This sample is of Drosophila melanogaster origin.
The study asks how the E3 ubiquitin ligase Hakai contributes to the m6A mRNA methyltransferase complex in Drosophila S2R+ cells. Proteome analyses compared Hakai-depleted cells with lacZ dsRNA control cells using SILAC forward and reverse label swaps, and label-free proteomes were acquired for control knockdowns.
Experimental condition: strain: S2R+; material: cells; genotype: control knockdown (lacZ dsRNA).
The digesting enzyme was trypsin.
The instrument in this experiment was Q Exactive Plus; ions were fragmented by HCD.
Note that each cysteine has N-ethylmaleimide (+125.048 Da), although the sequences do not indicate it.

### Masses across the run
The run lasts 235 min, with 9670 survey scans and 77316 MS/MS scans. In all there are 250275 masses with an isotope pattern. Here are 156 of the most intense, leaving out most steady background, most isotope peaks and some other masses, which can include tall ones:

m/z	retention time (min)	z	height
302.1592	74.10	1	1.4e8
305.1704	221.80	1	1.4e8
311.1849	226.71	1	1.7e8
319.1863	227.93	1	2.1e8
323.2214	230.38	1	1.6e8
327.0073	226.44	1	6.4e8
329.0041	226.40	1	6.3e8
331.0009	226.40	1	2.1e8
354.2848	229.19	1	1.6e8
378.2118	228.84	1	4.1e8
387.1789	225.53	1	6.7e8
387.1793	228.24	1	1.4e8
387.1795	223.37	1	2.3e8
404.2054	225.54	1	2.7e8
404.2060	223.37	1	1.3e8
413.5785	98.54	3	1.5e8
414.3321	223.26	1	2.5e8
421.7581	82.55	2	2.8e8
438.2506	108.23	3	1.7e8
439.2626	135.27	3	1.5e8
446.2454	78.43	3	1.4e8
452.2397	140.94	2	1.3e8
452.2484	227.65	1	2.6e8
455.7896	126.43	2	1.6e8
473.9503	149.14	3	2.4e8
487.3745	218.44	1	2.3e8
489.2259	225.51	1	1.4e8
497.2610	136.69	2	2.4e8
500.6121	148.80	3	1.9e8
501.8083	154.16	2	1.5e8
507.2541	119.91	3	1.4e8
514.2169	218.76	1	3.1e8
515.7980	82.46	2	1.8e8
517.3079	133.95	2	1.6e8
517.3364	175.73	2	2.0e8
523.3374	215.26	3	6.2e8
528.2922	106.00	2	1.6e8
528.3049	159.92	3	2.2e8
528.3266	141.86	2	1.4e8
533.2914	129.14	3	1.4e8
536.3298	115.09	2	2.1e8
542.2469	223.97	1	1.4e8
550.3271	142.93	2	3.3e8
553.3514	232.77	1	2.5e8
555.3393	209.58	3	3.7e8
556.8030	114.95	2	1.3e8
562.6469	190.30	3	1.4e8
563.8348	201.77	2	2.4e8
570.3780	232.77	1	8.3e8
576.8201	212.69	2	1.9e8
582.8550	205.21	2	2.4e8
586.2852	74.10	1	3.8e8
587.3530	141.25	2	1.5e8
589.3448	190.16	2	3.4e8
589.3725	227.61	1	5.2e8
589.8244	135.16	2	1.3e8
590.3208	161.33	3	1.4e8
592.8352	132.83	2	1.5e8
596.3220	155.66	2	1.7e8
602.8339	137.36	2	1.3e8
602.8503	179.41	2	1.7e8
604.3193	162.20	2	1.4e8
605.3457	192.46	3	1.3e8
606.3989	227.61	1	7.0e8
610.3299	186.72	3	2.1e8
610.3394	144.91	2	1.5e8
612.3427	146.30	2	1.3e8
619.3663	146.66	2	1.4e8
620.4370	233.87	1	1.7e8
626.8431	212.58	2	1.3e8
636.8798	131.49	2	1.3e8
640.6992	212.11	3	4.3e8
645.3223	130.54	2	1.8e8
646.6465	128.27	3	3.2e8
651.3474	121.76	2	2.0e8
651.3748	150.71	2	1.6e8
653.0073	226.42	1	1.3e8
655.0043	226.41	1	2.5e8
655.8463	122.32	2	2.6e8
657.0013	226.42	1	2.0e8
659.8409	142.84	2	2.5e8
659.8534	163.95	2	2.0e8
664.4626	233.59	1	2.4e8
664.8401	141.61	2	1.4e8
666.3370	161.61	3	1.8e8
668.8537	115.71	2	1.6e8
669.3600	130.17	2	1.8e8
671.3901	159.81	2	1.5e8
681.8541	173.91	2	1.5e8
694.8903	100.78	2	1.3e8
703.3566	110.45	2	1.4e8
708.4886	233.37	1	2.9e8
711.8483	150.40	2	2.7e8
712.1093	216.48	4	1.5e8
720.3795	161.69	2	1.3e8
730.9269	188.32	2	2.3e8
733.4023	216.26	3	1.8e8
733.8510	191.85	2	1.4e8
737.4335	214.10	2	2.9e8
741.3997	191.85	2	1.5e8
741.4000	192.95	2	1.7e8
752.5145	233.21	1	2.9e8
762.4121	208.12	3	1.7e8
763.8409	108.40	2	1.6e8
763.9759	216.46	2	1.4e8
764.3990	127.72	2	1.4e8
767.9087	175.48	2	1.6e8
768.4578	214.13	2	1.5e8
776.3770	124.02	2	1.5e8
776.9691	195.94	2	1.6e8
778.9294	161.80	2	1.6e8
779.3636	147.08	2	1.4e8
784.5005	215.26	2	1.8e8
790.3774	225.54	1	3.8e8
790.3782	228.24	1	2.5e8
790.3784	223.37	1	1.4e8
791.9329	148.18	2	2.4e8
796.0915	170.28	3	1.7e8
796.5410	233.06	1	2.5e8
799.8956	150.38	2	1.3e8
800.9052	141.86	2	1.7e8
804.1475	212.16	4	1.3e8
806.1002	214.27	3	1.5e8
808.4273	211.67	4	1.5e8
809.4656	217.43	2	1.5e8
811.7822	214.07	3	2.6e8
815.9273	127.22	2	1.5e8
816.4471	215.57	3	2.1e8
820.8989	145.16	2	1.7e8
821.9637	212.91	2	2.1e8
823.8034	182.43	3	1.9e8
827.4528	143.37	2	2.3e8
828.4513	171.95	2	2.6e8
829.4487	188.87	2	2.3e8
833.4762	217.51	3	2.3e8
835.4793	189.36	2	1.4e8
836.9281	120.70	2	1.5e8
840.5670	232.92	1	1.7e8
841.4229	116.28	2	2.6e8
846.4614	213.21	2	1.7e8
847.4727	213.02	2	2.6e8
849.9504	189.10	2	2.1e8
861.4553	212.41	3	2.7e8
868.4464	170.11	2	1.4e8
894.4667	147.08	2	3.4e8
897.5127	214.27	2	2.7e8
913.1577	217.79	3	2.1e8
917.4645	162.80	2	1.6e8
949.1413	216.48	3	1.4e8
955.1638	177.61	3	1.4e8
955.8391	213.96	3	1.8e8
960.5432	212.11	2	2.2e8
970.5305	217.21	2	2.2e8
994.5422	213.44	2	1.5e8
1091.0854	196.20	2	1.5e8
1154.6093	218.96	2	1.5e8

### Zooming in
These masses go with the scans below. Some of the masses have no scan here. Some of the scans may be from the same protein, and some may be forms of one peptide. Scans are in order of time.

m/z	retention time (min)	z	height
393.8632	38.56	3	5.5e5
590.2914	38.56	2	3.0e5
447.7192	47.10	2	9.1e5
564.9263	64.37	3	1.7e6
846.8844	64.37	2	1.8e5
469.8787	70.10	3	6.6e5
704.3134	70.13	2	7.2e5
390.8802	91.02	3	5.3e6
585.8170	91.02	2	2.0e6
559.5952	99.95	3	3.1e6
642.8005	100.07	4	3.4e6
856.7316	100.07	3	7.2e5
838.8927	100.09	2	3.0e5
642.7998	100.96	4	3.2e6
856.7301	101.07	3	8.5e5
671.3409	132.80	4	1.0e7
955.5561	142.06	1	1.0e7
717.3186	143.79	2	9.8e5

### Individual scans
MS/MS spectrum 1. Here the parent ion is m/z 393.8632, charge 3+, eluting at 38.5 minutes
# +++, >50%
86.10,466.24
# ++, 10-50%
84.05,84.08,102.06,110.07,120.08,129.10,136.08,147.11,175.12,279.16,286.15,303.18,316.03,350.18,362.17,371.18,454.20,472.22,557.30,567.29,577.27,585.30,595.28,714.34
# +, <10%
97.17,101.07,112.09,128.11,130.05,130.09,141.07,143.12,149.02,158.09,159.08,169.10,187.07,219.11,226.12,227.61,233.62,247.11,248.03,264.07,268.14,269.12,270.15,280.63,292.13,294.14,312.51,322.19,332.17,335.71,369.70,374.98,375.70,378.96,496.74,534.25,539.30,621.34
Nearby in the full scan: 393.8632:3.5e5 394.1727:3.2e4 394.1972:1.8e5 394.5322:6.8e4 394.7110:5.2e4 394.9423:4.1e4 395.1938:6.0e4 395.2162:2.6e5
Peak identities: [(175.12, "y1"), (303.18, "y2"), (466.24, "y3"), (233.62, "y3^2"), (595.28, "y4"), (286.15, "b2"), (472.22, "b4"), (585.30, "b5"), (714.34, "b6"), (158.09, "y1-17"), (577.27, "y4-18"), (268.14, "b2-18"), (269.12, "b2-17"), (454.20, "b4-18"), (227.61, "b4-18^2"), (567.29, "b5-18"), (102.06, "a1"), (557.30, "a5"), (159.08, "internal-EG-28"), (187.07, "internal-EG"), (292.13, "internal-YQ"), (84.05, "imm E-18"), (86.10, "imm L/I"), (101.07, "imm Q"), (112.09, "imm R-17"), (136.08, "imm Y")]
Leading candidate: EREGLEYQR, near certain
Protein: Brahma associated protein 155 kDa (mor, Q9VF03)

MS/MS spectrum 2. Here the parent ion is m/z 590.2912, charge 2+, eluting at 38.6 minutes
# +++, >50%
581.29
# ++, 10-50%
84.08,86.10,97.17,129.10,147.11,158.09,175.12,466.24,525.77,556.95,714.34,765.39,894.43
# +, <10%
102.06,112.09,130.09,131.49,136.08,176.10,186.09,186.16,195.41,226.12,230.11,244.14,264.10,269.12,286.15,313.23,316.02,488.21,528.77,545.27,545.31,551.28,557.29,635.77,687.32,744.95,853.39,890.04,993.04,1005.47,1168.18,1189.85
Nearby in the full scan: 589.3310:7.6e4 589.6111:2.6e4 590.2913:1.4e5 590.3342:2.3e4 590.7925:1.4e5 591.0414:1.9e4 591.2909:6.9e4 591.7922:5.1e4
The same neutral mass as scan 1, at another charge and at about the same time. Shared peaks include that scan's b2, b6, y1 and y3.
Peak identities: [(175.12, "y1"), (466.24, "y3"), (765.39, "y6"), (894.43, "y7"), (525.77, "y8^2"), (286.15, "b2"), (714.34, "b6"), (1005.47, "b8"), (158.09, "y1-17"), (269.12, "b2-17"), (102.06, "a1"), (581.29, "parent-18^2"), (86.10, "imm L/I"), (112.09, "imm R-17"), (136.08, "imm Y")]
Leading candidate: EREGLEYQR, near certain
Protein: Brahma associated protein 155 kDa (mor, Q9VF03)

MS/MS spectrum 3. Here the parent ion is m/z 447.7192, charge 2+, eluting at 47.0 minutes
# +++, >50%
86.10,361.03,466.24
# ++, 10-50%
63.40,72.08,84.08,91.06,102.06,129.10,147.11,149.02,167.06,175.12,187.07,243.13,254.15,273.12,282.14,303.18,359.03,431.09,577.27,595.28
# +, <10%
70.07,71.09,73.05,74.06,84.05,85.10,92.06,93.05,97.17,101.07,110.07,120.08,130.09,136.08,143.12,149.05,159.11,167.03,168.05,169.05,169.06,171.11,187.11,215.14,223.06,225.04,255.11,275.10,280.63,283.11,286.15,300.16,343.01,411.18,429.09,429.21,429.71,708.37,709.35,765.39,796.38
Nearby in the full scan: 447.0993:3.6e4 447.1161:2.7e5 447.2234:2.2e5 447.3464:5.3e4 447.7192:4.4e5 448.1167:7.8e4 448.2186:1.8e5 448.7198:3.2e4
Relative to scan 1, this peptide measures about 285.14 Da lighter. Recurring here: scan 1's y1, y2, y3 and y4. Shifted by that mass: scan 1's b4 to 187.07 (b2 here), b5 to 300.16 (b3 here).
Peak identities: [(175.12, "y1"), (303.18, "y2"), (466.24, "y3"), (595.28, "y4"), (708.37, "y5"), (765.39, "y6"), (187.07, "b2"), (300.16, "b3"), (286.15, "y2-17"), (577.27, "y4-18"), (169.06, "b2-18"), (282.14, "b3-18"), (411.18, "b4-18"), (102.06, "a1"), (143.12, "internal-GL-28"), (171.11, "internal-GL"), (215.14, "internal-LE-28"), (243.13, "internal-LE"), (84.05, "imm E-18"), (86.10, "imm L/I"), (101.07, "imm Q"), (136.08, "imm Y")]
Leading candidate: EGLEYQR, near certain
Protein: Brahma associated protein 155 kDa (mor, Q9VF03)

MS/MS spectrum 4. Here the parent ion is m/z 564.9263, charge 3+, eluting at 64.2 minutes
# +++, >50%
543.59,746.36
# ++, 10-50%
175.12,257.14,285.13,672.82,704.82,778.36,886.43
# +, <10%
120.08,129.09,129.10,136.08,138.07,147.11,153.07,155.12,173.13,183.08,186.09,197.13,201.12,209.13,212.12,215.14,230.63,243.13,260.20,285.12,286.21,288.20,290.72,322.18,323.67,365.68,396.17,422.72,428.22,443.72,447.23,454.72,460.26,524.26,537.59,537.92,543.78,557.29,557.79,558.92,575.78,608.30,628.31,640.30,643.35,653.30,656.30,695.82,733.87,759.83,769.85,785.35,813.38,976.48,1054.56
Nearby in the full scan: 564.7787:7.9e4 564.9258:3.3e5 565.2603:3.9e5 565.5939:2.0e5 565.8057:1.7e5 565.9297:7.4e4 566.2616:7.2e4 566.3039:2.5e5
Peak identities: [(175.12, "y1"), (460.26, "y3"), (230.63, "y3^2"), (454.72, "y7^2"), (575.78, "y9^2"), (640.30, "y10^2"), (704.82, "y11^2"), (778.36, "y12^2"), (285.13, "b2"), (656.30, "b5"), (785.35, "b6"), (759.83, "b12^2"), (422.72, "y7-64^2"), (543.78, "y9-64^2"), (608.30, "y10-64^2"), (672.82, "y11-64^2"), (695.82, "y11-18^2"), (746.36, "y12-64^2"), (396.17, "b3-18"), (257.14, "a2"), (543.59, "parent-64^3"), (558.92, "parent-18^3"), (120.08, "imm F")]
Leading candidate: HFEELEATM[+15.9949]ERER, near certain
Protein: Brahma associated protein 155 kDa (mor, Q9VF03)

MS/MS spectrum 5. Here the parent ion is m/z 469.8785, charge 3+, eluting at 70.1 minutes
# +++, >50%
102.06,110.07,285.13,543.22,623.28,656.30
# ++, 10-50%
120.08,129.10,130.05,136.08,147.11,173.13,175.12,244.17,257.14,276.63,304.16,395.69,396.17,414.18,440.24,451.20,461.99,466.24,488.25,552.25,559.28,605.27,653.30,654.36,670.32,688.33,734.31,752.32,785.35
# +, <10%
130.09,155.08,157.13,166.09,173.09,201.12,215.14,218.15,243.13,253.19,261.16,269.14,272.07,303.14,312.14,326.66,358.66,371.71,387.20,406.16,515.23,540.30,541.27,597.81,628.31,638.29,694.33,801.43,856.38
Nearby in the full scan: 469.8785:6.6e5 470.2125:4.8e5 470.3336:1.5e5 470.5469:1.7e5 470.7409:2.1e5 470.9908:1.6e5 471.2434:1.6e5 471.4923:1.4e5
Against scan 4, this peptide measures about 285.14 Da lighter. The peaks in common include scan 4's b2, b5, b6 and y1. Moved by the same mass, divided by the ion's charge: that scan's y7^2 to 312.14 (y5^2 here).
Peak identities: [(175.12, "y1"), (304.16, "y2"), (451.20, "y3"), (552.25, "y4"), (276.63, "y4^2"), (623.28, "y5"), (312.14, "y5^2"), (752.32, "y6"), (285.13, "b2"), (414.18, "b3"), (543.22, "b4"), (656.30, "b5"), (785.35, "b6"), (856.38, "b7"), (387.20, "y3-64"), (488.25, "y4-64"), (559.28, "y5-64"), (605.27, "y5-18"), (303.14, "y5-18^2"), (688.33, "y6-64"), (734.31, "y6-18"), (396.17, "b3-18"), (638.29, "b5-18"), (257.14, "a2"), (515.23, "a4"), (628.31, "a5"), (155.08, "internal-AT-18"), (173.09, "internal-AT"), (215.14, "internal-EL-28"), (243.13, "internal-EL"), (406.16, "internal-FEE"), (102.06, "imm E"), (110.07, "imm H"), (120.08, "imm F")]
Leading candidate: HFEELEATM[+15.9949]ER, near certain
Protein: Brahma associated protein 155 kDa (mor, Q9VF03)

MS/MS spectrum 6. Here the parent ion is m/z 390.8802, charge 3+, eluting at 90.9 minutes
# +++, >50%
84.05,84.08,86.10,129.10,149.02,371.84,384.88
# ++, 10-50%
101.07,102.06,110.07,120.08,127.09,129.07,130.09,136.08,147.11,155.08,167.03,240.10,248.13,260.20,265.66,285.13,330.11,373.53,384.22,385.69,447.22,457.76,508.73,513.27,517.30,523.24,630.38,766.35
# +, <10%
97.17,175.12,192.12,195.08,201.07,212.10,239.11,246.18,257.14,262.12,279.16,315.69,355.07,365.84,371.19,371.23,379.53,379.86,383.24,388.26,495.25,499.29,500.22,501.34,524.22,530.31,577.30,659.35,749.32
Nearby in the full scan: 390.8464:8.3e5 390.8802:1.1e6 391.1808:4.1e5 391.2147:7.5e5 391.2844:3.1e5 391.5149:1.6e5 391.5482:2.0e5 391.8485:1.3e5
Peak identities: [(147.11, "y1"), (260.20, "y2"), (388.26, "y3"), (517.30, "y4"), (630.38, "y5"), (315.69, "y5^2"), (384.22, "y6^2"), (457.76, "y7^2"), (129.10, "y1-18"), (130.09, "y1-17"), (371.23, "y3-17"), (499.29, "y4-18"), (513.27, "y8-17^2"), (239.11, "b2-18"), (240.10, "b2-17"), (523.24, "b4-18"), (524.22, "b4-17"), (262.12, "b4-18^2"), (766.35, "b6-17"), (447.22, "b7-18^2"), (101.07, "a1"), (384.88, "parent-18^3"), (257.14, "internal-FH-28"), (285.13, "internal-FH"), (371.19, "internal-LEQ"), (84.05, "imm E-18"), (84.08, "imm K-17"), (86.10, "imm L/I"), (102.06, "imm E"), (110.07, "imm H"), (120.08, "imm F")]
Leading candidate: QQFHLEQLK, near certain
Protein: Brahma associated protein 155 kDa (mor, Q9VF03)

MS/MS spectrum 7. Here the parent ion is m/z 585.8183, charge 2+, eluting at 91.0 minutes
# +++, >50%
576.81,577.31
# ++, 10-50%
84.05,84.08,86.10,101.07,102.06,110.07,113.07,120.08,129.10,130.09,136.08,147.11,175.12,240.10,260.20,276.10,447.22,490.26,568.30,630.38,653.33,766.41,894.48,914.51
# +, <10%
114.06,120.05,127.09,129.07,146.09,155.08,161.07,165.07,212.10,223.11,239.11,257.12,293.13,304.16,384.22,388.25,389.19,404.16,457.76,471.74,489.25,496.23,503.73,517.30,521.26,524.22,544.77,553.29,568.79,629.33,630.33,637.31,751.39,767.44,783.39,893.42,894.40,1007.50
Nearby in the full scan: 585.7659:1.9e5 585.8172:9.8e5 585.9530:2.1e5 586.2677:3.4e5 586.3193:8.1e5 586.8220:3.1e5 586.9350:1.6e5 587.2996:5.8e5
The same neutral mass as scan 6, in a different charge state and at about the same time. Shared peaks include scan 6's y1, y2, y3, y4, y5, y6^2 and y7^2.
Peak identities: [(147.11, "y1"), (260.20, "y2"), (388.25, "y3"), (517.30, "y4"), (630.38, "y5"), (767.44, "y6"), (384.22, "y6^2"), (914.51, "y7"), (457.76, "y7^2"), (257.12, "b2"), (783.39, "b6"), (129.10, "y1-18"), (130.09, "y1-17"), (239.11, "b2-18"), (240.10, "b2-17"), (524.22, "b4-17"), (637.31, "b5-17"), (893.42, "b7-18"), (447.22, "b7-18^2"), (1007.50, "b8-17"), (101.07, "a1"), (576.81, "parent-18^2"), (577.31, "parent-17^2"), (84.05, "imm E-18"), (84.08, "imm K-17"), (86.10, "imm L/I"), (102.06, "imm E"), (110.07, "imm H"), (120.08, "imm F")]
Leading candidate: QQFHLEQLK, near certain
Protein: Brahma associated protein 155 kDa (mor, Q9VF03)

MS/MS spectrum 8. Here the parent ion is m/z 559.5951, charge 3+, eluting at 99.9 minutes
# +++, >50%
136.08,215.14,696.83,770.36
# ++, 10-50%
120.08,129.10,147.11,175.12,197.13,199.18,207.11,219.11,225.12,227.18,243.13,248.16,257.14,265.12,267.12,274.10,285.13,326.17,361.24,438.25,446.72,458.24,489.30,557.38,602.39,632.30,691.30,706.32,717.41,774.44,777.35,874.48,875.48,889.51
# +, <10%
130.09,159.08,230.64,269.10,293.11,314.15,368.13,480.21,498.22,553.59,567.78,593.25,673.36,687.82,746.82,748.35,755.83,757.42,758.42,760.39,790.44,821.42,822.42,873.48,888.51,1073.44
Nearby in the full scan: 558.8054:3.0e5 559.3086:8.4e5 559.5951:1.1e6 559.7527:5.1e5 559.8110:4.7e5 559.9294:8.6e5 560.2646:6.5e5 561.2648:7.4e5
Against scan 4, this peptide measures about 15.99 Da lighter. Recurring here: that scan's b2, y1 and y3^2. Moved by the same mass, divided by the ion's charge: scan 4's y7^2 to 446.72, y9^2 to 567.78, y10^2 to 632.30, y11^2 to 696.83, y12^2 to 770.36.
Peak identities: [(175.12, "y1"), (230.64, "y3^2"), (446.72, "y7^2"), (567.78, "y9^2"), (632.30, "y10^2"), (696.83, "y11^2"), (770.36, "y12^2"), (285.13, "b2"), (687.82, "y11-18^2"), (257.14, "a2"), (553.59, "parent-18^3"), (120.08, "imm F")]
Leading candidate: HFEELEATMERER, near certain
Protein: Brahma associated protein 155 kDa (mor, Q9VF03)

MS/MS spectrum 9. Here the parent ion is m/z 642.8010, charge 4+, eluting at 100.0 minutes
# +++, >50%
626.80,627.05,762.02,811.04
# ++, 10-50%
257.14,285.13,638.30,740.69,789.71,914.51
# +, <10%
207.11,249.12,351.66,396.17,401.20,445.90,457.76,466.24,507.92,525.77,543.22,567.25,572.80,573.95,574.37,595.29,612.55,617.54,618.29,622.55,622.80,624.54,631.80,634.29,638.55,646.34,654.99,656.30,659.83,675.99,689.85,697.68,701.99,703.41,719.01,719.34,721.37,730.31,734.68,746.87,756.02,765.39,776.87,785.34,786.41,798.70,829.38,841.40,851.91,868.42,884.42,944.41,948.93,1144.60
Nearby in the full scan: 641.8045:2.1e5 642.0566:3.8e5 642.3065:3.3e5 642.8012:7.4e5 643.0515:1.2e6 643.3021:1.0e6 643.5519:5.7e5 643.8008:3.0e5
Relative to scan 4, the neutral mass is about 875.42 Da heavier. Recurring here: that scan's b2, b5 and b6.
Peak identities: [(466.24, "y3"), (595.29, "y4"), (765.39, "y6"), (525.77, "y8^2"), (445.90, "y10^3"), (638.30, "y15^3"), (675.99, "y16^3"), (719.01, "y17^3"), (762.02, "y18^3"), (811.04, "y19^3"), (285.13, "b2"), (543.22, "b4"), (656.30, "b5"), (785.34, "b6"), (756.02, "b18^3"), (798.70, "b19^3"), (659.83, "y10-17^2"), (396.17, "b3-18"), (257.14, "a2"), (626.80, "parent-64^4"), (627.05, "parent-64^4 13C"), (719.34, "y17^3 13C")]
Leading candidate: HFEELEATM[+15.9949]EREREGLEYQR, near certain
Protein: Brahma associated protein 155 kDa (mor, Q9VF03)

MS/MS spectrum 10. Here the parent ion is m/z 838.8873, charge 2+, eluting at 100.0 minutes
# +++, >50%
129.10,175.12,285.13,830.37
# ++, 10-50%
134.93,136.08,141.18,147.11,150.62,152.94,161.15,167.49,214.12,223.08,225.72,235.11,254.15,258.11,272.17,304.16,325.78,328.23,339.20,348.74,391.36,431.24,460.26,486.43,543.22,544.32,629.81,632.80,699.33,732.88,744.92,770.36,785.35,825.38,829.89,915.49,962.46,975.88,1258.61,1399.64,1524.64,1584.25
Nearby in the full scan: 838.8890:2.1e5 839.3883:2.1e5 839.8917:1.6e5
The same neutral mass as scan 8, in a different charge state and at about the same time. Shared peaks include scan 8's b2, y1 and y12^2.
Peak identities: [(175.12, "y1"), (304.16, "y2"), (460.26, "y3"), (770.36, "y12^2"), (285.13, "b2"), (543.22, "b4"), (785.35, "b6"), (829.89, "parent-18^2"), (830.37, "parent-17^2")]
Leading candidate: HFEELEATMERER, near certain
Protein: Brahma associated protein 155 kDa (mor, Q9VF03)

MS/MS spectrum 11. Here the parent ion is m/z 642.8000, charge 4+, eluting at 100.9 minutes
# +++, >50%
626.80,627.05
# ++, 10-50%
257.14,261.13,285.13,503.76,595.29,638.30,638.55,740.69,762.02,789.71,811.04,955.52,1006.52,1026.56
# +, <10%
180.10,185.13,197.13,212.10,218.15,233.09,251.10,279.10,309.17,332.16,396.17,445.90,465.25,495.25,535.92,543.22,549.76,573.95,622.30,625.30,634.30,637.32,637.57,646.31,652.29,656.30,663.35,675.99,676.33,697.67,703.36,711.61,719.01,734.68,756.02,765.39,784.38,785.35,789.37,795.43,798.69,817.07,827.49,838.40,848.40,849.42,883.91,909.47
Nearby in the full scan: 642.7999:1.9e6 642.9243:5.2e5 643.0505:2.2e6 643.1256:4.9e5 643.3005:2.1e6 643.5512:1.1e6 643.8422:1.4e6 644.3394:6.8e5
The same precursor as scan 9. Recurring here: scan 9's y4, y6, y10^3, y15^3, y16^3, y17^3, y18^3 and y19^3.
Peak identities: [(595.29, "y4"), (765.39, "y6"), (445.90, "y10^3"), (638.30, "y15^3"), (675.99, "y16^3"), (719.01, "y17^3"), (762.02, "y18^3"), (811.04, "y19^3"), (285.13, "b2"), (543.22, "b4"), (656.30, "b5"), (785.35, "b6"), (798.69, "b19^3"), (883.91, "y14-17^2"), (396.17, "b3-18"), (257.14, "a2"), (626.80, "parent-64^4"), (638.55, "parent-17^4"), (627.05, "parent-64^4 13C"), (676.33, "y16^3 13C")]
Leading candidate: HFEELEATM[+15.9949]EREREGLEYQR, near certain
Protein: Brahma associated protein 155 kDa (mor, Q9VF03)

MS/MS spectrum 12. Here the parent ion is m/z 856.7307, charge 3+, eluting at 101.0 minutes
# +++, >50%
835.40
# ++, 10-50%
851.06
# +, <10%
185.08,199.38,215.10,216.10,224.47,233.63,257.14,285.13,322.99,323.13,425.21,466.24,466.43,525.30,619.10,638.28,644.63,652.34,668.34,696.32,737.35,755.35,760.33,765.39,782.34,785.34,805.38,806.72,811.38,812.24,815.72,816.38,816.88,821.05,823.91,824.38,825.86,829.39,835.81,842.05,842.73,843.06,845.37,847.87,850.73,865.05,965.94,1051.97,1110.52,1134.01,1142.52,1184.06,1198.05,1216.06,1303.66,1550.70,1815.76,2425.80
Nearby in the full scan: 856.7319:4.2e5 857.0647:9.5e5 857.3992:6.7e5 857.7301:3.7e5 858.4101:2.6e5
Same neutral mass as scan 11, at another charge and at about the same time. Recurring here: scan 11's b2, b6 and y6.
Peak identities: [(466.24, "y3"), (233.63, "y3^2"), (765.39, "y6"), (668.34, "y10^2"), (1142.52, "y18^2"), (1216.06, "y19^2"), (285.13, "b2"), (785.34, "b6"), (1051.97, "b17^2"), (1110.52, "y18-64^2"), (1134.01, "y18-17^2"), (1184.06, "y19-64^2"), (257.14, "a2"), (835.40, "parent-64^3"), (850.73, "parent-18^3"), (851.06, "parent-17^3")]
Leading candidate: HFEELEATM[+15.9949]EREREGLEYQR, very likely
Protein: Brahma associated protein 155 kDa (mor, Q9VF03)

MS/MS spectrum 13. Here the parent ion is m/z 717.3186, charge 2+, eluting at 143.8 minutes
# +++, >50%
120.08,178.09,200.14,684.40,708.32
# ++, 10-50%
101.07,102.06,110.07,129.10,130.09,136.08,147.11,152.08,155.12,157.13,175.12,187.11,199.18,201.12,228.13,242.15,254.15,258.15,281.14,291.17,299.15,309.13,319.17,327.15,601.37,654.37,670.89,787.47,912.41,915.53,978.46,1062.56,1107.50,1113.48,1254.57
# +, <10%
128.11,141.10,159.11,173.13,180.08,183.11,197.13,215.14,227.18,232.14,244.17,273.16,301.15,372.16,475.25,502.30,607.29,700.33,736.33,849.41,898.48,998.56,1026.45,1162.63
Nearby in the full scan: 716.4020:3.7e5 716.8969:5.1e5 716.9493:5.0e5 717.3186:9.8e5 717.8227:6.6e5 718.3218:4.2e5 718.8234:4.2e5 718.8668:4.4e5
Peak identities: [(175.12, "y1"), (607.29, "y5"), (736.33, "y6"), (849.41, "y7"), (978.46, "y8"), (1107.50, "y9"), (1254.57, "y10"), (180.08, "b1"), (327.15, "b2"), (309.13, "b2-18"), (152.08, "a1"), (299.15, "a2"), (708.32, "parent-18^2"), (102.06, "imm E"), (110.07, "imm H"), (120.08, "imm F")]
Leading candidate: [+42.0106]-HFEELEATMER, likely
Protein: Brahma associated protein 155 kDa (mor, Q9VF03), if the peptide is right

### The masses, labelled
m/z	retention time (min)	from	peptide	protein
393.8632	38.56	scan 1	EREGLEYQR	mor
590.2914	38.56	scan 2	EREGLEYQR	mor
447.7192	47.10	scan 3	EGLEYQR	mor
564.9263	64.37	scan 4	HFEELEATM[+15.9949]ERER	mor
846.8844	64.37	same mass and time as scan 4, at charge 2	HFEELEATM[+15.9949]ERER	mor
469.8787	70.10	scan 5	HFEELEATM[+15.9949]ER	mor
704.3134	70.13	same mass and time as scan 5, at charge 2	HFEELEATM[+15.9949]ER	mor
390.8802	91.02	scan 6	QQFHLEQLK	mor
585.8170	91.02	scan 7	QQFHLEQLK	mor
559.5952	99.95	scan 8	HFEELEATMERER	mor
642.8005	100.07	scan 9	HFEELEATM[+15.9949]EREREGLEYQR	mor
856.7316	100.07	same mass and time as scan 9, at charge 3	HFEELEATM[+15.9949]EREREGLEYQR	mor
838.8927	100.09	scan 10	HFEELEATMERER	mor
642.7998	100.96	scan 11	HFEELEATM[+15.9949]EREREGLEYQR	mor
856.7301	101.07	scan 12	HFEELEATM[+15.9949]EREREGLEYQR	mor
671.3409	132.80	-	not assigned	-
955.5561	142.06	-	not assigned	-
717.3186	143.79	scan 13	[+42.0106]-HFEELEATMER (uncertain)	mor, if the peptide is right

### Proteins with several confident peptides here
- Scans 1, 2, 3, 4, 5, 6, 7, 8, 9, 10, 11 and 12: 6 peptides of Brahma associated protein 155 kDa (mor, Q9VF03). These scans cover residues 993-1012 and 1020-1028 of its 1209 residues. Scan 13 may belong here too.